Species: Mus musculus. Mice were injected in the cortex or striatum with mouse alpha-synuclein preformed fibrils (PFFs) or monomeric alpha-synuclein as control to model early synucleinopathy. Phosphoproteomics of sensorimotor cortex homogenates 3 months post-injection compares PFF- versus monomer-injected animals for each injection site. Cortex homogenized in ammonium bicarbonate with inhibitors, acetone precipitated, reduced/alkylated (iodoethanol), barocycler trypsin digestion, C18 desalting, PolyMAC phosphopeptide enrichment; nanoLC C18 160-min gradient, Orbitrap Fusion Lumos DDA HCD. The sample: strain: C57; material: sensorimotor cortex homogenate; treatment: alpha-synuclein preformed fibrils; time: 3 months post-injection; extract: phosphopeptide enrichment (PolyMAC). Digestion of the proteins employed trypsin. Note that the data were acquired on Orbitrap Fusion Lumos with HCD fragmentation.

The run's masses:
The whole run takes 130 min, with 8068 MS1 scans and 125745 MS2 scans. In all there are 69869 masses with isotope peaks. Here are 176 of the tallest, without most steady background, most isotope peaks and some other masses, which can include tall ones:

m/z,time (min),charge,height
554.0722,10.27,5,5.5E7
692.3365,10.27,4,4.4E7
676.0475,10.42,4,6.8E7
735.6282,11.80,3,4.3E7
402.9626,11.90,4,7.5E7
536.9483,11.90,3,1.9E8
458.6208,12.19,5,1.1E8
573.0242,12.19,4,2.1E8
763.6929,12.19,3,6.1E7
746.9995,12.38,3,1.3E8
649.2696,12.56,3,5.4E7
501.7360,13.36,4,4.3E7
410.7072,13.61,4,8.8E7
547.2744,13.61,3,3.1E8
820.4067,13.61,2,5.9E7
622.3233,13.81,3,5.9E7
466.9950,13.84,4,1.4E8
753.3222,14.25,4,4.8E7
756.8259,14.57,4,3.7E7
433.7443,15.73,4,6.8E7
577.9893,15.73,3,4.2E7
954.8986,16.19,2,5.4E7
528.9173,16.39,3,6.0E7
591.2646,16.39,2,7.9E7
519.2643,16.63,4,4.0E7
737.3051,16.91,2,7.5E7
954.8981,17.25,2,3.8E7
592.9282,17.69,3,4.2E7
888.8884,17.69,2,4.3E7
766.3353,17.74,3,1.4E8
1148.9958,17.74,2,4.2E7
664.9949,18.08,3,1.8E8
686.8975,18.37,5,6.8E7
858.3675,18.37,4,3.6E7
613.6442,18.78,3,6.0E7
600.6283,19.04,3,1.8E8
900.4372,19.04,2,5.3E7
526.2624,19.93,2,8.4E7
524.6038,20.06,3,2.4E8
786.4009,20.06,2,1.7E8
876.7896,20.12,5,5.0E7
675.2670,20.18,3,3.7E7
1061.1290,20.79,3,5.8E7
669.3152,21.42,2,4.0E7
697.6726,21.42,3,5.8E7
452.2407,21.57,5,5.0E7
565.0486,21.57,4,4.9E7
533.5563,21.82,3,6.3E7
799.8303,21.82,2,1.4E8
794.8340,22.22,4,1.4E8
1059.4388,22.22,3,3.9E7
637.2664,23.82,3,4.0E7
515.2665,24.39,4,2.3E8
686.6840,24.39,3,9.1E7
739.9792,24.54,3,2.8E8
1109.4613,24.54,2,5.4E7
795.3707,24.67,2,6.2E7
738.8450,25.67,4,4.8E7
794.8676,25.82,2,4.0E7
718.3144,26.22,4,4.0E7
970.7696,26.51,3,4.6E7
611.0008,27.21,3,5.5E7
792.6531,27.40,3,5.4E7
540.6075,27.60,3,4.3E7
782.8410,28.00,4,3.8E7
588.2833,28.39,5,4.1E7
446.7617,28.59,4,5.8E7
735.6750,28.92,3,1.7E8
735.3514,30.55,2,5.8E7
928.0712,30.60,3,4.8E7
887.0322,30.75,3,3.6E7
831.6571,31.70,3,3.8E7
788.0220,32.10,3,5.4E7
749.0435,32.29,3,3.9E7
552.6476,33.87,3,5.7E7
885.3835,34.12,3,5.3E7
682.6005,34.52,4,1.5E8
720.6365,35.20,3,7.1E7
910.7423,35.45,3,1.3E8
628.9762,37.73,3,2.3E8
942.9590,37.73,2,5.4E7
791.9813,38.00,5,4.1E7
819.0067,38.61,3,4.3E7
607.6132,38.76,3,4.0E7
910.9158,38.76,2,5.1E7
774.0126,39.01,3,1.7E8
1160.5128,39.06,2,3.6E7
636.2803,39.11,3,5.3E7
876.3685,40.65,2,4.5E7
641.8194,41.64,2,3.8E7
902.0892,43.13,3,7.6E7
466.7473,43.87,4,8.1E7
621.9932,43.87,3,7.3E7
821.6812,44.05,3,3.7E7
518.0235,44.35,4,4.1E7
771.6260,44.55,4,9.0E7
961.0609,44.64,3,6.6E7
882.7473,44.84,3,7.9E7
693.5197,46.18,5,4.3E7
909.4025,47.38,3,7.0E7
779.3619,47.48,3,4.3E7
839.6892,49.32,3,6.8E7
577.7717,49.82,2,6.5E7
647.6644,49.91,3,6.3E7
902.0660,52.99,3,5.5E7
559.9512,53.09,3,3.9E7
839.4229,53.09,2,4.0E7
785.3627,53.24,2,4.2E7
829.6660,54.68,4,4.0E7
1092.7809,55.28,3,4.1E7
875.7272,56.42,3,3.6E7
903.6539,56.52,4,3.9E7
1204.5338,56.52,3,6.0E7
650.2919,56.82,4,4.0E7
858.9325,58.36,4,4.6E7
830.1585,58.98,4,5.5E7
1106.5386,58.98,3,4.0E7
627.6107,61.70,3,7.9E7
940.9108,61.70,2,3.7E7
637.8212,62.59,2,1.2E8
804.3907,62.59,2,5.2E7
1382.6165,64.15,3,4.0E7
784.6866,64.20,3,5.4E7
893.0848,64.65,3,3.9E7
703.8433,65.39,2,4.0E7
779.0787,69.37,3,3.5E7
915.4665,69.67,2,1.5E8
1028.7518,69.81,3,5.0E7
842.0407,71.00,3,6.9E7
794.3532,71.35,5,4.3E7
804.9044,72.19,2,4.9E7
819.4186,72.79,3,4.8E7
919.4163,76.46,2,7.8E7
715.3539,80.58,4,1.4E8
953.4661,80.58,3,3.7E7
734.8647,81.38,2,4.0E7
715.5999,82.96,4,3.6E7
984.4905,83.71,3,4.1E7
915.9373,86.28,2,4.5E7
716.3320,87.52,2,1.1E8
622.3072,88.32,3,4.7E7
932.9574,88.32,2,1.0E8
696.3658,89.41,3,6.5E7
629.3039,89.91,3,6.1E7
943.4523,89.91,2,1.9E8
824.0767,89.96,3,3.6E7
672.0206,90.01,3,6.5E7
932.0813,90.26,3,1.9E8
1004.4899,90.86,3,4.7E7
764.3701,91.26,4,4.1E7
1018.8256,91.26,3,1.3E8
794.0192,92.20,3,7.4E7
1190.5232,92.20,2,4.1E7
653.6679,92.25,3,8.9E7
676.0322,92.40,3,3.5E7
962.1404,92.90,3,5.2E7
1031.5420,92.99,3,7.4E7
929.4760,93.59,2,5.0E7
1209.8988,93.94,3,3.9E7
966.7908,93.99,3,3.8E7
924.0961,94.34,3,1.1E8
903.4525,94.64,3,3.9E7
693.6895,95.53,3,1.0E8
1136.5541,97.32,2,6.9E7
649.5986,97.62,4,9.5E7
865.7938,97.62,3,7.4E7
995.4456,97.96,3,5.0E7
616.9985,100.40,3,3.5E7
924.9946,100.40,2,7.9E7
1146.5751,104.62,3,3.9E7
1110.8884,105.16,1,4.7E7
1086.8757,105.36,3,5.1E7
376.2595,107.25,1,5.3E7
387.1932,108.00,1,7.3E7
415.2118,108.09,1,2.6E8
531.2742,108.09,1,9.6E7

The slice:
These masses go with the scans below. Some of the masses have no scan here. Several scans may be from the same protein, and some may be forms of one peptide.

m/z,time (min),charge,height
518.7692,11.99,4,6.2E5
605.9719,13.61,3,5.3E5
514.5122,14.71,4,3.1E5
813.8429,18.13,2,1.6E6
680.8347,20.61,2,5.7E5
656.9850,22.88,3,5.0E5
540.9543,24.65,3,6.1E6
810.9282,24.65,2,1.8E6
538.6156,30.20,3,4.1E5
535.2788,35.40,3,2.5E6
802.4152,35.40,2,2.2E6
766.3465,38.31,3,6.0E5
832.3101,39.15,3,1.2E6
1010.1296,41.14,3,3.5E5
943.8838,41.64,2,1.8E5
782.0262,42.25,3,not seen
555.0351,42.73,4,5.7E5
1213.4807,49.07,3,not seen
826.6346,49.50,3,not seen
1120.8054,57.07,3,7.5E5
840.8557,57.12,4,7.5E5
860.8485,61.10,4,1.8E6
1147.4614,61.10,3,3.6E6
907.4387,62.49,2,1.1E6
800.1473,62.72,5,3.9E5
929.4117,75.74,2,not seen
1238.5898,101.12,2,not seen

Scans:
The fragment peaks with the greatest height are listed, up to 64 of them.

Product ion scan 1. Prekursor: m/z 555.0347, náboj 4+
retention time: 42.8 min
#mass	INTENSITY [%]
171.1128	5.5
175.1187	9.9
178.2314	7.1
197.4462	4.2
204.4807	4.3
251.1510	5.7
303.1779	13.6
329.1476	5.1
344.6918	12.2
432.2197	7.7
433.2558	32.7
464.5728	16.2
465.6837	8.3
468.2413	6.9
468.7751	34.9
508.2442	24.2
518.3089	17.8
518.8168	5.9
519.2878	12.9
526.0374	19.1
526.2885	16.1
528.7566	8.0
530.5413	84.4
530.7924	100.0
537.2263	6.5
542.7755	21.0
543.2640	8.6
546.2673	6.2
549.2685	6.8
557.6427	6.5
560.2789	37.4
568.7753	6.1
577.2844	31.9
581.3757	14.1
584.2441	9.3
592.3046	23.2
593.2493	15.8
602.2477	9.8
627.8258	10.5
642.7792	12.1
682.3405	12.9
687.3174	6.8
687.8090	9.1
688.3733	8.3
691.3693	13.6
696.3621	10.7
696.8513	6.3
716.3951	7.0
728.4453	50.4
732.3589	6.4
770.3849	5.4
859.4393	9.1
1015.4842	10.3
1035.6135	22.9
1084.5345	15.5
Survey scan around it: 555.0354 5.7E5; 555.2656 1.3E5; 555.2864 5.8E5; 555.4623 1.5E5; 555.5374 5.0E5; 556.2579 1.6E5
Suggested sequence: RPLTLFHAVPS(ph)TEKQEQR
Match confidence: possible
Close rivals: RPLTLFHAVPST(ph)EKQEQR - possible
Labelled peaks, assuming the first: 175.12 -> y1 | 303.18 -> y2 | 432.22 -> y3 | 560.28 -> y4 | 688.37 -> y5 | 344.69 -> y5 2+ | 581.38 -> b5 | 728.45 -> b6 | 433.26 -> b7 2+ | 468.78 -> b8 2+ | 1035.61 -> b9 | 518.31 -> b9 2+ | 1084.53 -> y9-H3PO4 | 542.78 -> y9-H3PO4 2+ | 592.30 -> y10-H3PO4 2+ | 627.83 -> y11-H3PO4 2+ | 696.36 -> y12-H3PO4 2+ | 716.40 -> b13-H3PO4 2+ | 530.54 -> precursor-H3PO4 4+ | 171.11 -> internal-AV | 530.79 -> precursor-H3PO4 4+ isotope

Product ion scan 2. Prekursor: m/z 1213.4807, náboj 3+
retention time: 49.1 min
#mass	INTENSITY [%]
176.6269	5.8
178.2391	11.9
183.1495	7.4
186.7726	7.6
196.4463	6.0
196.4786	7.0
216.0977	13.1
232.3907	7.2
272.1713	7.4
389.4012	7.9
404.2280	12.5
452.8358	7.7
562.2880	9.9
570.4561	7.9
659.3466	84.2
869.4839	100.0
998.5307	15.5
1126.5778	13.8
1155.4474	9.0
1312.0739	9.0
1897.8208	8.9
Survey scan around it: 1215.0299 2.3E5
Suggested sequence: SQSELDDQHDYDS(ph)VAS(ph)DEDTDQEPLPSAGATR
Match confidence: unlikely
Close rivals: SQSELDDQHDY(ph)DS(ph)VASDEDTDQEPLPSAGATR - unlikely; SQSELDDQHDY(ph)DSVAS(ph)DEDTDQEPLPSAGATR - unlikely; SQSELDDQHDYDS(ph)VASDEDT(ph)DQEPLPSAGATR - unlikely
Labelled peaks, assuming the first: 404.23 -> y4 | 562.29 -> y6 | 659.35 -> y7 | 869.48 -> y9 | 998.53 -> y10 | 1126.58 -> y11 | 216.10 -> b2 | 1155.45 -> b10

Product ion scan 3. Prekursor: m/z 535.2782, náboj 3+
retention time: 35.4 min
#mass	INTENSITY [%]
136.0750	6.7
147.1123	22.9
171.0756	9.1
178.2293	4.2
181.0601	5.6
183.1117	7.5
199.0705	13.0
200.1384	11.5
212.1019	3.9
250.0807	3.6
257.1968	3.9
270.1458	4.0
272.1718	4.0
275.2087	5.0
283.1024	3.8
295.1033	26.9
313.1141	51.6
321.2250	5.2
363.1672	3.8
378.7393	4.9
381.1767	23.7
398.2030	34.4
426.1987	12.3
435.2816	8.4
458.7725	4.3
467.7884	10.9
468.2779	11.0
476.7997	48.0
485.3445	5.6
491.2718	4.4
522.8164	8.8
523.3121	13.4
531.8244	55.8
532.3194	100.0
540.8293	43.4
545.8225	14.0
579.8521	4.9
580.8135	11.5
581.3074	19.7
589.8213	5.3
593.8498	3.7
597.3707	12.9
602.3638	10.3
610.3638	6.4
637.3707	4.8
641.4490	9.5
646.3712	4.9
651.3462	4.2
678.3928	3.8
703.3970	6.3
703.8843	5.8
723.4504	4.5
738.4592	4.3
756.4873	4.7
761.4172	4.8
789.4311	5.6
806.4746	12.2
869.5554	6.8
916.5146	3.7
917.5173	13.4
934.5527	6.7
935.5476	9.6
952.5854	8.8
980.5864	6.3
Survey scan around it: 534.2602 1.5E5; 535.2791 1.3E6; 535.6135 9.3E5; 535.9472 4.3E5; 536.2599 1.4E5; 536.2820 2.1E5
Suggested sequence: (pyro)-QSNIQT(ph)LDRPIKK
Match confidence: confident
Close rivals: n/a
Labelled peaks: 147.11 -> y1 | 275.21 -> y2 | 485.34 -> y4 | 641.45 -> y5 | 321.23 -> y5 2+ | 756.49 -> y6 | 378.74 -> y6 2+ | 869.56 -> y7 | 435.28 -> y7 2+ | 589.82 -> y9 2+ | 646.37 -> y10 2+ | 199.07 -> b2 | 313.11 -> b3 | 426.20 -> b4 | 257.20 -> y2-H2O | 738.46 -> y6-H2O | 952.59 -> y8-H3PO4 | 476.80 -> y8-H3PO4 2+ | 540.83 -> y9-H3PO4 2+ | 580.81 -> y9-H2O 2+ | 581.31 -> y9-NH3 2+ | 597.37 -> y10-H3PO4 2+ | 181.06 -> b2-H2O | 295.10 -> b3-H2O | 171.08 -> a2 | 398.20 -> a4

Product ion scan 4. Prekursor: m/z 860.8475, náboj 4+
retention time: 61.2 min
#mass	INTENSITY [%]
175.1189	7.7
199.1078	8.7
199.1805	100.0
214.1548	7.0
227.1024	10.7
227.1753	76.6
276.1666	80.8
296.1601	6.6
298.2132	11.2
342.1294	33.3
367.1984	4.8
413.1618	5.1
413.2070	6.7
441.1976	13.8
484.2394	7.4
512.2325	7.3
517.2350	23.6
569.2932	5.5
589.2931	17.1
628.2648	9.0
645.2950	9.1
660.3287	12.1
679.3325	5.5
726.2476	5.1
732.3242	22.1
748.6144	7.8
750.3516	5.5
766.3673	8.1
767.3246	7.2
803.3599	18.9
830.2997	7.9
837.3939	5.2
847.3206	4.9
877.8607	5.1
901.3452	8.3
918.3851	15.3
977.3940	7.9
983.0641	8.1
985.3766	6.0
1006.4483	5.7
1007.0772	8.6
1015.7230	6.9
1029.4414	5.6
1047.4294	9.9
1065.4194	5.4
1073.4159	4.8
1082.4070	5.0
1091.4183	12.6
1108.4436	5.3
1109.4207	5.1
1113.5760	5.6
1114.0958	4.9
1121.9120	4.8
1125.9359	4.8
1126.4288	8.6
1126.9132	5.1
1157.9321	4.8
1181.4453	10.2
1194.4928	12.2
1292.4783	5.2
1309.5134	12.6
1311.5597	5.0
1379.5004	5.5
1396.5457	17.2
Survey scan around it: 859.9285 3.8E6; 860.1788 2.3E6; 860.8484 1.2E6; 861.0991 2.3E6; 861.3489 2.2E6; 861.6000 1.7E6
Suggested sequence: LLAPEDVKQS(ph)PDEFC(cam)HSDFEDASQGS(ph)DTR
Match confidence: confident
Close rivals: n/a
Labelled peaks: 175.12 -> y1 | 276.17 -> y2 | 830.30 -> y7 | 901.35 -> y8 | 1292.48 -> y11 | 227.18 -> b2 | 298.21 -> b3 | 517.24 -> y5-H3PO4 | 645.30 -> y6-H3PO4 | 726.25 -> y6-NH3 | 732.32 -> y7-H3PO4 | 803.36 -> y8-H3PO4 | 918.39 -> y9-H3PO4 | 1047.43 -> y10-H3PO4 | 1194.49 -> y11-H3PO4 | 847.32 -> y15-H3PO4 2+ | 985.38 -> y17-H3PO4 2+ | 1091.42 -> y19-H3PO4 2+ | 199.18 -> a2 | 199.11 -> internal-PE-CO | 227.10 -> internal-PE | 342.13 -> internal-PED | 441.20 -> internal-PEDV | 569.29 -> internal-PEDVK

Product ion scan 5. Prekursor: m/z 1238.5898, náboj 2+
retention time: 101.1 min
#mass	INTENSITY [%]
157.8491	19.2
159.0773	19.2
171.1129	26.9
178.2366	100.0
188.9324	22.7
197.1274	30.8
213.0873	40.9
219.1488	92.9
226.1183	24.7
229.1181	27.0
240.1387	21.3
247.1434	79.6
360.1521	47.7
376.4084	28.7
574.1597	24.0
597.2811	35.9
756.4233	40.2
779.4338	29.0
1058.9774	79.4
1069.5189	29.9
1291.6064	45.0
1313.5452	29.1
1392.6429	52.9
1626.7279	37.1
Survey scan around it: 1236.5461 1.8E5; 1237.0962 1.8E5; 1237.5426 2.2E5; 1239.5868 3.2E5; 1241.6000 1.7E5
Suggested sequence: FVIPDFMSFTSHIDELYESAK
Match confidence: probable
Close rivals: n/a
Labelled peaks: 597.28 -> y5 | 1291.61 -> y11 | 1392.64 -> y12 | 1626.73 -> y14 | 1058.98 -> y18 2+ | 247.14 -> b2 | 219.15 -> a2 | 360.15 -> internal-PDF

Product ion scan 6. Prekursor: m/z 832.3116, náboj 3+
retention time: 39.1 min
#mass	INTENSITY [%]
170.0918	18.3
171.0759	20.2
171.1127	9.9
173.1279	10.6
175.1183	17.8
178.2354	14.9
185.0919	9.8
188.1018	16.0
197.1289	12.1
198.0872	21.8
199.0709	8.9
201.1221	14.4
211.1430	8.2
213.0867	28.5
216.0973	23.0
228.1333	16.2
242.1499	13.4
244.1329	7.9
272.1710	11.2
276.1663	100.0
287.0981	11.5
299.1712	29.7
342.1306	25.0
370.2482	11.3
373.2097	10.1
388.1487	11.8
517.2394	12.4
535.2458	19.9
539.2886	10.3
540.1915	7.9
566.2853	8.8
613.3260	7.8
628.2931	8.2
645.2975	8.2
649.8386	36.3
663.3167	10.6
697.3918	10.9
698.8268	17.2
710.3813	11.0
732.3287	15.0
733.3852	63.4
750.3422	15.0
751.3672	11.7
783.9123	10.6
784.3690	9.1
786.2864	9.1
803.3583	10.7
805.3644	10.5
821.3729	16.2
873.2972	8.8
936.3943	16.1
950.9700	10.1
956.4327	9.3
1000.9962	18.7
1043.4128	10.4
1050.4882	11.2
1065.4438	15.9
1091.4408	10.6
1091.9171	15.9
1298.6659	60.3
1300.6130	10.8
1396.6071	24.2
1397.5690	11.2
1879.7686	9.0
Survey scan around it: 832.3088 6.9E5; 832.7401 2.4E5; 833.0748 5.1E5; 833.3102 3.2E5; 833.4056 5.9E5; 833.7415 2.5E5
Suggested sequence: QSPDEFC(cam)HS(ph)DFEDASQGSDTR
Match confidence: probable
Close rivals: n/a
Labelled peaks: 175.12 -> y1 | 276.17 -> y2 | 535.25 -> y5 | 750.34 -> y7 | 821.37 -> y8 | 936.39 -> y9 | 1065.44 -> y10 | 216.10 -> b2 | 873.30 -> b14 2+ | 517.24 -> y5-H2O | 645.30 -> y6-H2O | 732.33 -> y7-H2O | 803.36 -> y8-H2O | 198.09 -> b2-H2O | 199.07 -> b2-NH3 | 540.19 -> b5-NH3 | 188.10 -> a2 | 342.13 -> internal-PDE | 388.15 -> internal-QGSD | 786.29 -> internal-PDEFC(cam)H

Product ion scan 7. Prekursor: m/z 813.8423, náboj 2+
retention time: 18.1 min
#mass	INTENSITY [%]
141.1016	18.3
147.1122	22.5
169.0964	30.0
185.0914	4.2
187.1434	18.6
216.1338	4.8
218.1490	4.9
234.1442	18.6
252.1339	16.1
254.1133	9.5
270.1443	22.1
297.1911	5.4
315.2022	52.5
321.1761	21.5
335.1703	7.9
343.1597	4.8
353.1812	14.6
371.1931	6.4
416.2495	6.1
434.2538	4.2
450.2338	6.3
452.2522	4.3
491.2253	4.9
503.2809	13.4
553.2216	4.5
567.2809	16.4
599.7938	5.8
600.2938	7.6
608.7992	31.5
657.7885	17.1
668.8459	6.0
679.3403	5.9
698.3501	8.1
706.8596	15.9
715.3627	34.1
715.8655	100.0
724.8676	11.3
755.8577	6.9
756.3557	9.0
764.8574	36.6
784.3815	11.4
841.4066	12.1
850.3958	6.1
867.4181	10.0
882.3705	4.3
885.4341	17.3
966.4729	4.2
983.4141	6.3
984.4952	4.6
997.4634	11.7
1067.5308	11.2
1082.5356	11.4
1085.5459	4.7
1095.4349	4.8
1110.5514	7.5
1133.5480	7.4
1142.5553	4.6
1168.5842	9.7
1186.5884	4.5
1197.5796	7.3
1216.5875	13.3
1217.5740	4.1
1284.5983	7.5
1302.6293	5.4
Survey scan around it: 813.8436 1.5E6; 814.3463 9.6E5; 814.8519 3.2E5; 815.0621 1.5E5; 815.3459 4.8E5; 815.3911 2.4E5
Suggested sequence: TLT(ph)S(ph)GSRESNISSK
Match confidence: unlikely
Close rivals: TLT(ph)SGSRES(ph)NISSK - unlikely; TLT(ph)SGS(ph)RESNISSK - unlikely; T(ph)LTSGSRES(ph)NISSK - unlikely
Labelled peaks, assuming the first: 147.11 -> y1 | 234.14 -> y2 | 321.18 -> y3 | 434.25 -> y4 | 216.13 -> y2-H2O | 416.25 -> y4-H2O | 1133.55 -> y11-H3PO4 | 567.28 -> y11-H3PO4 2+ | 657.79 -> y12-H3PO4 2+ | 1095.43 -> b10-H3PO4 | 187.14 -> a2 | 764.86 -> precursor-H3PO4 2+

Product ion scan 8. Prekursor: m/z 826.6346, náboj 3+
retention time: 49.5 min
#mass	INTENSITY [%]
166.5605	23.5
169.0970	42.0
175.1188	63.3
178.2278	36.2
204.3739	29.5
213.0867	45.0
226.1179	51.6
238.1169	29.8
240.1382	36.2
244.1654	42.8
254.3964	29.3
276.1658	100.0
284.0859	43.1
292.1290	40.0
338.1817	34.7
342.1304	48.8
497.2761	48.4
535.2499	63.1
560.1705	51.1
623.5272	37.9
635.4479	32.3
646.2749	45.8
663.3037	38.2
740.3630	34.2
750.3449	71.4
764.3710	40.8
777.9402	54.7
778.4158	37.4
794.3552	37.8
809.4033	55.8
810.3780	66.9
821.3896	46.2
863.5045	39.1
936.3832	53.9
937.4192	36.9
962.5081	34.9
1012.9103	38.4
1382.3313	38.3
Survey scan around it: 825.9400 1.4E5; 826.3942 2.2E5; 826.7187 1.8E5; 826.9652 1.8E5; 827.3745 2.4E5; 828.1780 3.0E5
Compared with scan 6, the neutral mass is about 17.03 Da lighter. Recurring here: scan 6's y1, y2, y5, y7, y8 and y9.
Suggested sequence: (pyro)-QS(ph)PDEFC(cam)HSDFEDASQGSDTR
Match confidence: likely
Close rivals: (pyro)-QSPDEFC(cam)HS(ph)DFEDASQGSDTR - unlikely
Labelled peaks, assuming the first: 175.12 -> y1 | 276.17 -> y2 | 535.25 -> y5 | 663.30 -> y6 | 750.34 -> y7 | 821.39 -> y8 | 936.38 -> y9 | 646.27 -> y6-NH3 | 342.13 -> internal-PDE

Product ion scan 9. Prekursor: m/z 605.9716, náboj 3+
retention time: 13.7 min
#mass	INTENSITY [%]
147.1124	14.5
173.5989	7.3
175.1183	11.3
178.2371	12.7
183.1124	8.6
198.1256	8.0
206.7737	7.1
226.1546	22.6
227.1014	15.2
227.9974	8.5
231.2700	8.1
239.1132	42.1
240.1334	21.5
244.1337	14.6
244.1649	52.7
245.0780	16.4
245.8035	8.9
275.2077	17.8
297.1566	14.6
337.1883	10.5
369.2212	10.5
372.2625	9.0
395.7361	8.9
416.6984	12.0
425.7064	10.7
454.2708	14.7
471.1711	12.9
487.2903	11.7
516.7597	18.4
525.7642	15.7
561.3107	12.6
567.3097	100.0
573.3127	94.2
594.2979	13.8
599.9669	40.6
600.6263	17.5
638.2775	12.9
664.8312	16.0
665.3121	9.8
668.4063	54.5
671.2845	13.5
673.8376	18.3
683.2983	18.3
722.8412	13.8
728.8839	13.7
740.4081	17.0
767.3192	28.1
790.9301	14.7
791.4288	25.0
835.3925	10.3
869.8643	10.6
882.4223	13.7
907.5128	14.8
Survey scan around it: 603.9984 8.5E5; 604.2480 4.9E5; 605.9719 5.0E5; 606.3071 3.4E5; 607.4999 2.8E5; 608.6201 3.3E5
Suggested sequence: HTETVDKGLS(ph)PAQKPK
Match confidence: confident
Close rivals: n/a
Labelled peaks: 147.11 -> y1 | 244.16 -> y2 | 372.26 -> y3 | 668.41 -> y6 | 567.31 -> y10 2+ | 239.11 -> b2 | 683.30 -> b6 | 226.15 -> y2-H2O | 369.22 -> y7-H3PO4 2+ | 454.27 -> y9-H3PO4 2+ | 740.41 -> y14-H3PO4 2+ | 790.93 -> y15-H3PO4 2+ | 425.71 -> b8-H2O 2+ | 525.76 -> b10-H3PO4 2+ | 673.84 -> b13-H3PO4 2+ | 573.31 -> precursor-H3PO4 3+ | 599.97 -> precursor-H2O 3+ | 297.16 -> internal-PAQ | 791.43 -> y15-H3PO4 2+ isotope

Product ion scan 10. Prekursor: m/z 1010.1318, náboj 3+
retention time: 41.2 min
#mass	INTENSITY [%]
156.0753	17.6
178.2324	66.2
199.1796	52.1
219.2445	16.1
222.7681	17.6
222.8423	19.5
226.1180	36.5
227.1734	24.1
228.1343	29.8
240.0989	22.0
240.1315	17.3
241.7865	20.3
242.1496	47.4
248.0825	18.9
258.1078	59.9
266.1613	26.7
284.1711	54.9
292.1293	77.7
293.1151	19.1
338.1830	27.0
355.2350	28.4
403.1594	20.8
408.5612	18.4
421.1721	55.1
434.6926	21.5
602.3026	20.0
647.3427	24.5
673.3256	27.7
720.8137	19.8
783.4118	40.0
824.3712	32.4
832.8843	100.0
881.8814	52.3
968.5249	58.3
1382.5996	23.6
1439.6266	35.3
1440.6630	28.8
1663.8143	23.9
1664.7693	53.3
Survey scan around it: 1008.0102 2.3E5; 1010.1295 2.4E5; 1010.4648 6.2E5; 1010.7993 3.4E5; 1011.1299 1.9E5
Suggested sequence: ILQEYQVQYTPQGDS(ph)DDGKGNQTVHK
Match confidence: probable
Close rivals: n/a
Labelled peaks: 284.17 -> y2 | 783.41 -> y7 | 968.52 -> y9 | 881.88 -> y16 2+ | 227.17 -> b2 | 355.24 -> b3 | 647.34 -> b5 | 1663.81 -> b14 | 266.16 -> y2-H2O | 1439.63 -> y14-H3PO4 | 1664.77 -> y16-H3PO4 | 832.88 -> y16-H3PO4 2+ | 199.18 -> a2 | 226.12 -> internal-PQ | 228.13 -> internal-QV | 240.10 -> internal-QE-H2O | 242.15 -> internal-LQ | 258.11 -> internal-QE | 292.13 -> internal-YQ | 293.12 -> internal-EY | 338.18 -> internal-TVH | 403.16 -> internal-QEY-H2O | 421.17 -> internal-QEY

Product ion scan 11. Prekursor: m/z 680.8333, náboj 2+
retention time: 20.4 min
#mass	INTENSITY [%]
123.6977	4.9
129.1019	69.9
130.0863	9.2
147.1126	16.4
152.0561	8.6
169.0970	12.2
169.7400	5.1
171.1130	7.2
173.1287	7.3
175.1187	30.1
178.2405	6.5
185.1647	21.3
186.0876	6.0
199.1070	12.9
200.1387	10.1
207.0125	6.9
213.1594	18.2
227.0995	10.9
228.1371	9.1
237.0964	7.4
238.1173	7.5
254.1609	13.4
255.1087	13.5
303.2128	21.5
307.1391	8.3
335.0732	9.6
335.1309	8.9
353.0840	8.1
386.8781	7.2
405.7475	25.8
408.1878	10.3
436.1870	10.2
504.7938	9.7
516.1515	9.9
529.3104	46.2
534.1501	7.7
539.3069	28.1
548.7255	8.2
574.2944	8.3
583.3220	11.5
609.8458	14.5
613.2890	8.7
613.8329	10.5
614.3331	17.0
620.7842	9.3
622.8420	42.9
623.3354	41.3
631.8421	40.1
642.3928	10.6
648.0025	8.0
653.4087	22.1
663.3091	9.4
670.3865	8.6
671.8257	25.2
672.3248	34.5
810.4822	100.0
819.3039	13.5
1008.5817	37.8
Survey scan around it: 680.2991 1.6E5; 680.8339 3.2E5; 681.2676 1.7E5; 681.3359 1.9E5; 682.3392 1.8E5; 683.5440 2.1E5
Suggested sequence: QGS(ph)PTPALPEKR
Match confidence: confident
Close rivals: n/a
Labelled peaks: 175.12 -> y1 | 303.21 -> y2 | 529.31 -> y4 | 642.39 -> y5 | 810.48 -> y7 | 405.75 -> y7 2+ | 1008.58 -> y9 | 504.79 -> y9 2+ | 186.09 -> b2 | 353.08 -> b3 | 539.31 -> y10-H3PO4 2+ | 255.11 -> b3-H3PO4 | 335.07 -> b3-H2O | 631.84 -> precursor-H3PO4 2+ | 671.83 -> precursor-H2O 2+ | 672.32 -> precursor-NH3 2+ | 169.10 -> internal-PA | 171.11 -> internal-PT-CO | 199.11 -> internal-PT

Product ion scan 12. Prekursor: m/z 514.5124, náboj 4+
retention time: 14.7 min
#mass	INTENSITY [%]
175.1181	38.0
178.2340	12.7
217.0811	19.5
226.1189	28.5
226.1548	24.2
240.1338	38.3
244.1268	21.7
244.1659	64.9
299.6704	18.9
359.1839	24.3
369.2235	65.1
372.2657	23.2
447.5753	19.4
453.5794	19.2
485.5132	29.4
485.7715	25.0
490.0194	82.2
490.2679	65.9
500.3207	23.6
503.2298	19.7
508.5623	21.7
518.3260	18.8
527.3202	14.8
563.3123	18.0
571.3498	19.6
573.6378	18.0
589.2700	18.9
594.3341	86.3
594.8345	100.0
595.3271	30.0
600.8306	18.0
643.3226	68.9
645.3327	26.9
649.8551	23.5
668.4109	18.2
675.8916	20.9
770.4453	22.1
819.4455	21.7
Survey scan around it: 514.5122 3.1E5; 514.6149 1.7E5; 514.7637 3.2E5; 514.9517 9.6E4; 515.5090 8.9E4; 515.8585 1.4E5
Against scan 9, this peptide measures about 239.13 Da heavier. Shared peaks include scan 9's y2, y3 and y6.
Suggested sequence: (pyro)-QKHTETVDKGLS(ph)PAQKPK
Match confidence: confident
Close rivals: n/a
Labelled peaks: 244.17 -> y2 | 372.27 -> y3 | 500.32 -> y4 | 571.35 -> y5 | 668.41 -> y6 | 240.13 -> b2 | 226.15 -> y2-H2O | 369.22 -> y7-H3PO4 2+ | 518.33 -> y10-H3PO4 2+ | 675.89 -> y13-H3PO4 2+ | 359.18 -> b3-H2O | 589.27 -> b5-H2O | 645.33 -> b12-H3PO4 2+ | 490.02 -> precursor-H3PO4 4+ | 490.27 -> precursor-H3PO4 4+ isotope

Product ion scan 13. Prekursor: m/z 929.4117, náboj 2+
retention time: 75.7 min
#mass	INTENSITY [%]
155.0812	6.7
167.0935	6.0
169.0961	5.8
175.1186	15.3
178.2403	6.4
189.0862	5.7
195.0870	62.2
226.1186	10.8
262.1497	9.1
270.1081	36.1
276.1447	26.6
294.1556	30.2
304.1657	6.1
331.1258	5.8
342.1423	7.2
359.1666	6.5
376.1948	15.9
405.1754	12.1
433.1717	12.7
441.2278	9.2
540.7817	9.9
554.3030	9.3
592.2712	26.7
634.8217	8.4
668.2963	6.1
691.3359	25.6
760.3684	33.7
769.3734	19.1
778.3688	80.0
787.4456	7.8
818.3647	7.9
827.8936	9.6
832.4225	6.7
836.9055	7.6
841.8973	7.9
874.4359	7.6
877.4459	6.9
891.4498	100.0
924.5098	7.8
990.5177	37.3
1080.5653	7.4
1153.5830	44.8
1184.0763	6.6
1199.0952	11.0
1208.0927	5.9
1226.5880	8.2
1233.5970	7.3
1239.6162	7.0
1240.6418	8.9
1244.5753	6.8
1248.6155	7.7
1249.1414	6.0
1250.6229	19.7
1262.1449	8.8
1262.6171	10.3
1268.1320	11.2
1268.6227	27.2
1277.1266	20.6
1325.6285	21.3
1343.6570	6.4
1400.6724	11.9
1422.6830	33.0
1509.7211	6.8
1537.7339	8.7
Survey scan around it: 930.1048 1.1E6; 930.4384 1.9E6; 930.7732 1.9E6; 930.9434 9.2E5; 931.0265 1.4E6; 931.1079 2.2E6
Suggested sequence: SSTC(cam)PGDYVLSVSENSR
Match confidence: confident
Close rivals: n/a
Labelled peaks: 175.12 -> y1 | 262.15 -> y2 | 376.19 -> y3 | 592.27 -> y5 | 691.34 -> y6 | 778.37 -> y7 | 891.45 -> y8 | 990.52 -> y9 | 1153.58 -> y10 | 1268.62 -> y11 | 1325.63 -> y12 | 1422.68 -> y13 | 359.17 -> y3-NH3 | 760.37 -> y7-H2O | 874.44 -> y8-NH3 | 155.08 -> internal-PG | 189.09 -> internal-ST | 270.11 -> internal-PGD | 331.13 -> internal-SEN | 433.17 -> internal-PGDY

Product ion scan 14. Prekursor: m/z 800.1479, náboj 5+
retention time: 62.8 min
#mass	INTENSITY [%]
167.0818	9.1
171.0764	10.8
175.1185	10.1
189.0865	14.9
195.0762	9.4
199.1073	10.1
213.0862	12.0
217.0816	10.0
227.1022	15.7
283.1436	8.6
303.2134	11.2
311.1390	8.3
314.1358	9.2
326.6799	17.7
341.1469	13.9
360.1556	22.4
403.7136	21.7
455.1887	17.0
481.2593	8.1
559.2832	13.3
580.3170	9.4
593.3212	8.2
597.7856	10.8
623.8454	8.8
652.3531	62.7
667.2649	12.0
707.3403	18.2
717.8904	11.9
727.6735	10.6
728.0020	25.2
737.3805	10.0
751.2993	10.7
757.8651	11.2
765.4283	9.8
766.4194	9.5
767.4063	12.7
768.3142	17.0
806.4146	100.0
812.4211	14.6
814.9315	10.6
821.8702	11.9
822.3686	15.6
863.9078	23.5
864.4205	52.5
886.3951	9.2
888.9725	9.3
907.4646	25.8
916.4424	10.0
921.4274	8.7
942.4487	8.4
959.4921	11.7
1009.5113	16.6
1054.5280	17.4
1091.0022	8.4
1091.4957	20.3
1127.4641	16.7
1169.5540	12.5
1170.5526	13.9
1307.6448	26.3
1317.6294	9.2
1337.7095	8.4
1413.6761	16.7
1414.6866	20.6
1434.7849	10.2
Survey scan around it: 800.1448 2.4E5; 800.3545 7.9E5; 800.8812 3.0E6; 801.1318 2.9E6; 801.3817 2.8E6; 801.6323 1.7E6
Suggested sequence: QS(ph)PDEFC(cam)HSDFEDASQGSDTRIC(cam)PPSSLLPHDRK as its M+1 isotope
Match confidence: possible
Close rivals: QSPDEFC(cam)HSDFEDASQGS(ph)DTRIC(cam)PPSSLLPHDRK as its M+1 isotope - unlikely; QSPDEFC(cam)HS(ph)DFEDASQGSDTRIC(cam)PPSSLLPHDRK as its M+1 isotope - unlikely
Labelled peaks, assuming the first: 303.21 -> y2 | 652.35 -> y5 | 326.68 -> y5 2+ | 765.43 -> y6 | 623.85 -> y11 2+ | 888.97 -> y15 2+ | 1414.69 -> y25 2+ | 1009.51 -> y18-H2O 2+

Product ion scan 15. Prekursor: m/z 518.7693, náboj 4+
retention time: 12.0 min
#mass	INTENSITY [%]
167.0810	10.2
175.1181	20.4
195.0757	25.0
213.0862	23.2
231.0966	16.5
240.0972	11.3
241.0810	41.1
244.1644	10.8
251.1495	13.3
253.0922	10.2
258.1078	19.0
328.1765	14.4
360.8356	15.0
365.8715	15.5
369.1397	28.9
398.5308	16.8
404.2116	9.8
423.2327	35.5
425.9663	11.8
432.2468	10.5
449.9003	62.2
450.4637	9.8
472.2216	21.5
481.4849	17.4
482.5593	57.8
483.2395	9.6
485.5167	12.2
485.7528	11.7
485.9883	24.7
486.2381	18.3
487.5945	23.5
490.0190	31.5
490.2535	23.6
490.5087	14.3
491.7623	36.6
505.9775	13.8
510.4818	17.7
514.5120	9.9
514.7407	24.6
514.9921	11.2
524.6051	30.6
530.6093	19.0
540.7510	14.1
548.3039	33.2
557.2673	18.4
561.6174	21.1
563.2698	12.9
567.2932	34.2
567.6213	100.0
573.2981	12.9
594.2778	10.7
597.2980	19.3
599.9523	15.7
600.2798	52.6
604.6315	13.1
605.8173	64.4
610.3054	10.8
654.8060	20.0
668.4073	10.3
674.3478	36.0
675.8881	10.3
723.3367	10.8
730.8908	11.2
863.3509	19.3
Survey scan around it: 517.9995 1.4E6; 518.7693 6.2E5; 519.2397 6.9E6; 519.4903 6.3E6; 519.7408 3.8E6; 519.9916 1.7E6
Suggested sequence: QKHTETVDKGLS(ph)PAQKPK
Match confidence: possible
Close rivals: n/a
Labelled peaks: 244.16 -> y2 | 668.41 -> y6 | 674.35 -> y12 2+ | 449.90 -> y12 3+ | 610.31 -> b16 3+ | 675.89 -> y13-H3PO4 2+ | 514.51 -> precursor-NH3 4+

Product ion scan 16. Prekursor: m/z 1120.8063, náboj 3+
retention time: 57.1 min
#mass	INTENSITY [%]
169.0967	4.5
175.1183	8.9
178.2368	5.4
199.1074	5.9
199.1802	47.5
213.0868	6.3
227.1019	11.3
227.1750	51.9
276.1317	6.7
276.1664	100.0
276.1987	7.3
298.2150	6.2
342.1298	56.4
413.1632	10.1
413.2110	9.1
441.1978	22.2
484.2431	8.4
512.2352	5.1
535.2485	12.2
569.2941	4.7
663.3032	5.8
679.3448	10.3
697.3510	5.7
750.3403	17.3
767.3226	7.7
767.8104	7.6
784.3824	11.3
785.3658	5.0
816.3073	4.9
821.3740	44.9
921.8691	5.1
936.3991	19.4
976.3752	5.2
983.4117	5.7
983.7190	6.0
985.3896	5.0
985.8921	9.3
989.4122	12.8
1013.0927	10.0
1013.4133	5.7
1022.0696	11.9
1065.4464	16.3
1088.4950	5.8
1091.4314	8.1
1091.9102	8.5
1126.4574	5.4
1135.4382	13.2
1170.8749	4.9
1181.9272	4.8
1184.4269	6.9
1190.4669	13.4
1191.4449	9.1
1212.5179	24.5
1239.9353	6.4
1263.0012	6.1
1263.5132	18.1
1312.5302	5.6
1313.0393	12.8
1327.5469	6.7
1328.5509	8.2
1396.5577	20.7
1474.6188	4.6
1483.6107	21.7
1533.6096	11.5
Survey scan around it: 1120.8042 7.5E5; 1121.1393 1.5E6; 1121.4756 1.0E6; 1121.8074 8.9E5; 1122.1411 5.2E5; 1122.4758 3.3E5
Relative to scan 4, this peptide measures about 79.96 Da lighter. Recurring here: that scan's b2, b3, y1 and y2. Shifted by that mass: scan 4's y7 to 750.34, y8 to 821.37, y11 to 1212.52.
Suggested sequence: LLAPEDVKQSPDEFC(cam)HS(ph)DFEDASQGSDTR
Match confidence: confident
Close rivals: n/a
Labelled peaks: 175.12 -> y1 | 276.17 -> y2 | 535.25 -> y5 | 663.30 -> y6 | 750.34 -> y7 | 821.37 -> y8 | 936.40 -> y9 | 1065.45 -> y10 | 1212.52 -> y11 | 1327.55 -> y12 | 816.31 -> y14 2+ | 227.18 -> b2 | 298.22 -> b3 | 1396.56 -> y13-H3PO4 | 1533.61 -> y14-H3PO4 | 767.32 -> y14-H3PO4 2+ | 985.39 -> y17-H3PO4 2+ | 1091.43 -> y19-H3PO4 2+ | 1263.00 -> y22-H3PO4 2+ | 1312.53 -> y23-H3PO4 2+ | 199.18 -> a2 | 169.10 -> internal-AP | 199.11 -> internal-PE-CO | 213.09 -> internal-PD | 227.10 -> internal-PE | 342.13 -> internal-PED | 441.20 -> internal-PEDV | 569.29 -> internal-PEDVK | 697.35 -> internal-PEDVKQ | 985.89 -> y17-H3PO4 2+ isotope | 1313.04 -> y23-H3PO4 2+ isotope | 1328.55 -> y12 isotope

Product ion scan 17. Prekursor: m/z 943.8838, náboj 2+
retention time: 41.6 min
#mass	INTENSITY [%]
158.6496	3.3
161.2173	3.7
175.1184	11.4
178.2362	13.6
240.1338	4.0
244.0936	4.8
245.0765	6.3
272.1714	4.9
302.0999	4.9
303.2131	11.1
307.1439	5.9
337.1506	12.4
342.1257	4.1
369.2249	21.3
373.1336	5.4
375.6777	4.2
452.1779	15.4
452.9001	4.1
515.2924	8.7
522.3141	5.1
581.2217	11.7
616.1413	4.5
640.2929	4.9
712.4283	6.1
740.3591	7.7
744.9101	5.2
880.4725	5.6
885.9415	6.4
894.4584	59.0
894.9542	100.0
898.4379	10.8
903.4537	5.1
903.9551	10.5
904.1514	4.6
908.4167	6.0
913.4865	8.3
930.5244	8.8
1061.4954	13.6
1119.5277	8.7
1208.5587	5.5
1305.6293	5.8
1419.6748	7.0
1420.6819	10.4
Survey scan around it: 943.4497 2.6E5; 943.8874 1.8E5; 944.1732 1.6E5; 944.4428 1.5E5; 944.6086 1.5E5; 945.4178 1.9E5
Suggested sequence: (pyro)-QPQDEFYDQAS(ph)PDKR
Match confidence: confident
Close rivals: n/a
Labelled peaks: 175.12 -> y1 | 303.21 -> y2 | 515.29 -> y4 | 337.15 -> b3 | 452.18 -> b4 | 581.22 -> b5 | 898.44 -> y8-H3PO4 | 1061.50 -> y9-H3PO4 | 1208.56 -> y10-H3PO4 | 373.13 -> internal-QDE

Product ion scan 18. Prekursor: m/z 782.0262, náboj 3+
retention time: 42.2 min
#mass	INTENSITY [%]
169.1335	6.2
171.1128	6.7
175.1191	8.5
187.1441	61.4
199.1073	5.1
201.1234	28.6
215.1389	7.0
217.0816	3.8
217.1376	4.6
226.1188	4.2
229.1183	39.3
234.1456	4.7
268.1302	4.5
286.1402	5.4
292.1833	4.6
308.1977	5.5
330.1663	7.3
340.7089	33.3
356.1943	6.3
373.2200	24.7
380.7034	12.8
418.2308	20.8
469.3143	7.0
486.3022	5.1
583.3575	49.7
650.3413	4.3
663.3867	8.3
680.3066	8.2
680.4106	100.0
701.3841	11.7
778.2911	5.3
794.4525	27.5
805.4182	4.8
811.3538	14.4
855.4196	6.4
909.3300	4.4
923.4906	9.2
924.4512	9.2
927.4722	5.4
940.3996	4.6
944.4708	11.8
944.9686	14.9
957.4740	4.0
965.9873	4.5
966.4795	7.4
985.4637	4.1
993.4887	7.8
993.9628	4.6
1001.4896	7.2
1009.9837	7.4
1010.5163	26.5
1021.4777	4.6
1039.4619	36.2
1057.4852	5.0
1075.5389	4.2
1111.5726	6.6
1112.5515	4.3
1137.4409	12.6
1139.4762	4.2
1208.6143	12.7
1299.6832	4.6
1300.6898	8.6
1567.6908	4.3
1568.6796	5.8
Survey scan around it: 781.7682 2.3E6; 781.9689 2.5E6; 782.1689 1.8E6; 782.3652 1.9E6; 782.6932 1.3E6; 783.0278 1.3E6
Suggested sequence: no reliable match

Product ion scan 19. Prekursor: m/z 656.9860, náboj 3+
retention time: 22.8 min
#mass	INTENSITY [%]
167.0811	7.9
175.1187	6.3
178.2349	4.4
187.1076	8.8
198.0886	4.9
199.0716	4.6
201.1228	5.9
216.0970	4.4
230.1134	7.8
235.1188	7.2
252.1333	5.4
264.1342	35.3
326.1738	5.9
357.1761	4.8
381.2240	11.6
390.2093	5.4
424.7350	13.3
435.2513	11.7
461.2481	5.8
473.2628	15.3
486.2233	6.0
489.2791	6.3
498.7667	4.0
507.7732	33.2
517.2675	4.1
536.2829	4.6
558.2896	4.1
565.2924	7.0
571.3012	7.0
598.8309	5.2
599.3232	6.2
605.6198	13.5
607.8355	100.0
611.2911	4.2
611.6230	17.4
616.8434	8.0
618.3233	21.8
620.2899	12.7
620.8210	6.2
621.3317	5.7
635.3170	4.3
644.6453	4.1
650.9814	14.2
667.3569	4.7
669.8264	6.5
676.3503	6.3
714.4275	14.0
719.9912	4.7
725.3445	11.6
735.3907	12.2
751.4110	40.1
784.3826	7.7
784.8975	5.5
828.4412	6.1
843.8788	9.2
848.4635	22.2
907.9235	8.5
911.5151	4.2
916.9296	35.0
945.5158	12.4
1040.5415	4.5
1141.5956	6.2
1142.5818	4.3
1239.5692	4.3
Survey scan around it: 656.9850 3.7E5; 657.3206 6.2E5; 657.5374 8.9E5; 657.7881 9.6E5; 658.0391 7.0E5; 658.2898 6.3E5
Suggested sequence: QSSVTQVTEQS(ph)PKVQSR
Match confidence: confident
Close rivals: n/a
Labelled peaks: 175.12 -> y1 | 390.21 -> y3 | 489.28 -> y4 | 714.43 -> y6 | 1239.57 -> y10 | 620.29 -> y10 2+ | 669.83 -> y11 2+ | 784.38 -> y13 2+ | 216.10 -> b2 | 911.52 -> y8-H3PO4 | 1040.54 -> y9-H3PO4 | 1141.60 -> y10-H3PO4 | 571.30 -> y10-H3PO4 2+ | 611.29 -> y10-H2O 2+ | 725.34 -> y12-NH3 2+ | 735.39 -> y13-H3PO4 2+ | 828.44 -> y15-H3PO4 2+ | 198.09 -> b2-H2O | 199.07 -> b2-NH3 | 486.22 -> b5-NH3 | 650.98 -> precursor-H2O 3+

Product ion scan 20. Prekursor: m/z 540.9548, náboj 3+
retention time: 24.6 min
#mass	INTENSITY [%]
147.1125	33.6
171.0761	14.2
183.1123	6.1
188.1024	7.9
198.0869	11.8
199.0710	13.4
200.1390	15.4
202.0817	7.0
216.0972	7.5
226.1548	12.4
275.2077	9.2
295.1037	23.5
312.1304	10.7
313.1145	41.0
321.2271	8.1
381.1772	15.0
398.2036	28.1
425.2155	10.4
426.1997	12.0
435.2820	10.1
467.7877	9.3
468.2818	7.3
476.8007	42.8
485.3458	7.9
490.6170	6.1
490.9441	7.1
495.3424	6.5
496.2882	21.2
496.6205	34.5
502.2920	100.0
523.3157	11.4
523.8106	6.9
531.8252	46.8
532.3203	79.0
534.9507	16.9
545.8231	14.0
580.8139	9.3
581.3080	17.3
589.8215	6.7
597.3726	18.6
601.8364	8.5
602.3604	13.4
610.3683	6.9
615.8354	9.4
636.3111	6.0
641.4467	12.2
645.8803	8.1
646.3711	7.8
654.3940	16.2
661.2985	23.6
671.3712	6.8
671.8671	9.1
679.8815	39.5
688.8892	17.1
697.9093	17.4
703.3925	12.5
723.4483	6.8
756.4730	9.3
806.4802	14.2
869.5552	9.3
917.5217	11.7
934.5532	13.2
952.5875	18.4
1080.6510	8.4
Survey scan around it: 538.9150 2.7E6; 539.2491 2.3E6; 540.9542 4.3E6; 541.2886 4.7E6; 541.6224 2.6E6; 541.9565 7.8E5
Compared with scan 3, the neutral mass is about 17.03 Da heavier. Recurring here: scan 3's y2, y4, y5, y5 2+, y6, y7, y7 2+ and y9 2+. Shifted by that mass: that scan's b2 to 216.10.
Suggested sequence: QSNIQT(ph)LDRPIKK
Match confidence: confident
Close rivals: n/a
Labelled peaks: 147.11 -> y1 | 275.21 -> y2 | 485.35 -> y4 | 641.45 -> y5 | 321.23 -> y5 2+ | 756.47 -> y6 | 869.56 -> y7 | 435.28 -> y7 2+ | 589.82 -> y9 2+ | 703.39 -> y11 2+ | 216.10 -> b2 | 952.59 -> y8-H3PO4 | 476.80 -> y8-H3PO4 2+ | 1080.65 -> y9-H3PO4 | 580.81 -> y9-H2O 2+ | 581.31 -> y9-NH3 2+ | 597.37 -> y10-H3PO4 2+ | 654.39 -> y11-H3PO4 2+ | 697.91 -> y12-H3PO4 2+ | 198.09 -> b2-H2O | 199.07 -> b2-NH3 | 312.13 -> b3-H2O | 313.11 -> b3-NH3 | 425.22 -> b4-H2O | 426.20 -> b4-NH3 | 688.89 -> b12-H3PO4 2+ | 188.10 -> a2 | 534.95 -> precursor-H2O 3+ | 495.34 -> internal-RPIK

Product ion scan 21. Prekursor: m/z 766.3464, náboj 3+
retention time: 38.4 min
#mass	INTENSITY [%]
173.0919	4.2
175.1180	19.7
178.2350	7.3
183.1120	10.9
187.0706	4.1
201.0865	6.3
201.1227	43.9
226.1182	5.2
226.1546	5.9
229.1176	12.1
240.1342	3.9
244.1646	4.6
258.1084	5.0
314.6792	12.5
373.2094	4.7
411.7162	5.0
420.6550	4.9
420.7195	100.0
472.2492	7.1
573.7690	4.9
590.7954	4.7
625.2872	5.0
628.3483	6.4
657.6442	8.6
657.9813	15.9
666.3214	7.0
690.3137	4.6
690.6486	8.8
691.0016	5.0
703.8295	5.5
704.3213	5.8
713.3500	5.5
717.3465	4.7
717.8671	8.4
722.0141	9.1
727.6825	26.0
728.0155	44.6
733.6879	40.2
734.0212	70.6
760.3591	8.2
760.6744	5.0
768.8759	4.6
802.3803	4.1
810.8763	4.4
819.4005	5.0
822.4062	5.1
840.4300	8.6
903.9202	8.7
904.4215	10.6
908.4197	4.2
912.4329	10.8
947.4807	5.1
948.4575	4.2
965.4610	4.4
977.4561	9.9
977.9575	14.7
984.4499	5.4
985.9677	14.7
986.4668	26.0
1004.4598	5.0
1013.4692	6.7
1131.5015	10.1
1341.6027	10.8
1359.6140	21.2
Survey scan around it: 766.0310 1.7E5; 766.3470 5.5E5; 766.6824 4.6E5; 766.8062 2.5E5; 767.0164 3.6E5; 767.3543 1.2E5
Suggested sequence: EVFGETLNES(ph)RDPDRAPER
Match confidence: confident
Close rivals: n/a
Labelled peaks: 175.12 -> y1 | 472.25 -> y4 | 628.35 -> y5 | 314.68 -> y5 2+ | 840.43 -> y7 | 420.72 -> y7 2+ | 229.12 -> b2 | 411.72 -> y7-H2O 2+ | 590.80 -> y10-H3PO4 2+ | 768.88 -> y13-H3PO4 2+ | 819.40 -> y14-H3PO4 2+ | 912.43 -> y16-H3PO4 2+ | 985.97 -> y17-H3PO4 2+ | 1359.61 -> b12-H3PO4 | 201.12 -> a2 | 733.69 -> precursor-H3PO4 3+ | 760.67 -> precursor-NH3 3+ | 187.07 -> internal-GE | 666.32 -> internal-PDRAPE | 734.02 -> precursor-H3PO4 3+ isotope | 986.47 -> y17-H3PO4 2+ isotope

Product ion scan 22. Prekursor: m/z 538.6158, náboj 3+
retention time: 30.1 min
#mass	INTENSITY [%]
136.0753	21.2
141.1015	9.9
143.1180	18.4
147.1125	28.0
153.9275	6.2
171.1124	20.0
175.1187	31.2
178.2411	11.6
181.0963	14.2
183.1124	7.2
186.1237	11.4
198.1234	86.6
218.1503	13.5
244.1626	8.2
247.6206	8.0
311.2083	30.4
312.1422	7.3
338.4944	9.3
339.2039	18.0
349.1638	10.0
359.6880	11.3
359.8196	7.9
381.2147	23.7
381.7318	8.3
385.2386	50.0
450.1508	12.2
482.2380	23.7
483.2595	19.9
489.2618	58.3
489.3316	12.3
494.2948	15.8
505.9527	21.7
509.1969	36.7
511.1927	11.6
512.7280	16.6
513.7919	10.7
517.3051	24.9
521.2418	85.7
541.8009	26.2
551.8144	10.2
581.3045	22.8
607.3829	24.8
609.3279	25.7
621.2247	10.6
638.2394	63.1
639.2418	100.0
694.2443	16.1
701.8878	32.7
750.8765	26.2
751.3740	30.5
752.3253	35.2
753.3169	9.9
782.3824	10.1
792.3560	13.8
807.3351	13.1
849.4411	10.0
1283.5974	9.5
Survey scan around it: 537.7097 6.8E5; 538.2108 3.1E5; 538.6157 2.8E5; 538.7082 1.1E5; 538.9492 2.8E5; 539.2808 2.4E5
Suggested sequence: LGKDS(ph)PSNKLLYAK
Match confidence: confident
Close rivals: n/a
Labelled peaks: 147.11 -> y1 | 218.15 -> y2 | 381.21 -> y3 | 494.29 -> y4 | 607.38 -> y5 | 517.31 -> y9 2+ | 750.88 -> y13 2+ | 171.11 -> b2 | 551.81 -> y10-H3PO4 2+ | 609.33 -> y11-H3PO4 2+ | 701.89 -> y13-H3PO4 2+ | 141.10 -> b3-H2O 2+ | 483.26 -> b5-H3PO4 | 143.12 -> a2 | 505.95 -> precursor-H3PO4 3+ | 136.08 -> Imm-Y | 751.37 -> y13 2+ isotope

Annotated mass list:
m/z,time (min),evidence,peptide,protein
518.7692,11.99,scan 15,QKHTETVDKGLS(ph)PAQKPK (uncertain),"Znf638, if the peptide is right"
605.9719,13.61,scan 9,HTETVDKGLS(ph)PAQKPK,Znf638
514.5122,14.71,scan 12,(pyro)-QKHTETVDKGLS(ph)PAQKPK,Znf638
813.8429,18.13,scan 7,TLT(ph)S(ph)GSRESNISSK (only a guess),"Kctd16, if the peptide is right"
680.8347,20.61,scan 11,QGS(ph)PTPALPEKR,Tns1
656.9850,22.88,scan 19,QSSVTQVTEQS(ph)PKVQSR,Znf638
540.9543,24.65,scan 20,QSNIQT(ph)LDRPIKK,Kctd16
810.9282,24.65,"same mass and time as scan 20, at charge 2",QSNIQT(ph)LDRPIKK,Kctd16
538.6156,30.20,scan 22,LGKDS(ph)PSNKLLYAK,Plxna4 (or a close relative)
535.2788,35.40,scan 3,(pyro)-QSNIQT(ph)LDRPIKK,Kctd16
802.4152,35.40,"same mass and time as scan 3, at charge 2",(pyro)-QSNIQT(ph)LDRPIKK,Kctd16
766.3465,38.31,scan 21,EVFGETLNES(ph)RDPDRAPER,Kctd16
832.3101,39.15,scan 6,QSPDEFC(cam)HS(ph)DFEDASQGSDTR,Kctd16
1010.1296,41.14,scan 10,ILQEYQVQYTPQGDS(ph)DDGKGNQTVHK,Gls
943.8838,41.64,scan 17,(pyro)-QPQDEFYDQAS(ph)PDKR,Pcdh9
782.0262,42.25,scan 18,unlabelled,-
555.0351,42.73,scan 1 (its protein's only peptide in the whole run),RPLTLFHAVPS(ph)TEKQEQR (site uncertain),Arhgap26 (rests on one peptide)
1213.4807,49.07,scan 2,SQSELDDQHDYDS(ph)VAS(ph)DEDTDQEPLPSAGATR (only a guess),"Git1, if the peptide is right"
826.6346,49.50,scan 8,(pyro)-QS(ph)PDEFC(cam)HSDFEDASQGSDTR (site uncertain),Kctd16
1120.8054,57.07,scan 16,LLAPEDVKQSPDEFC(cam)HS(ph)DFEDASQGSDTR,Kctd16
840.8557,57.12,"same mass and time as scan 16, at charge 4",LLAPEDVKQSPDEFC(cam)HS(ph)DFEDASQGSDTR,Kctd16
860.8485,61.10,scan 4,LLAPEDVKQS(ph)PDEFC(cam)HSDFEDASQGS(ph)DTR,Kctd16
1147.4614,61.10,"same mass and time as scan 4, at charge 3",LLAPEDVKQS(ph)PDEFC(cam)HSDFEDASQGS(ph)DTR,Kctd16
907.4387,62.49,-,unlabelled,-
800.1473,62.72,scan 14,QS(ph)PDEFC(cam)HSDFEDASQGSDTRIC(cam)PPSSLLPHDRK as its M+1 isotope (only a guess),"Kctd16, if the peptide is right"
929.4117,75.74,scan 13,SSTC(cam)PGDYVLSVSENSR,Crkl
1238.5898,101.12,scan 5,FVIPDFMSFTSHIDELYESAK,Gls

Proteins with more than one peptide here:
- Scans 3, 4, 6, 8, 16, 20 and 21: 4 peptides of BTB/POZ domain-containing protein KCTD16 (Kctd16, Q5DTY9). These scans cover residues 121-149, 203-221 and 335-347 of its 427 residues. Scans 7 and 14 may belong here too.
- Scans 5 and 10: 2 peptides of Glutaminase kidney isoform, mitochondrial (Gls, D3Z7P3). These scans cover residues 224-244 and 643-668 of its 674 residues.
- Scans 9, 12 and 19: 3 peptides of Zinc finger protein 638 (Znf638, Q61464). These scans cover residues 118-134 and 595-612 of its 1960 residues. Scan 15 may belong here too.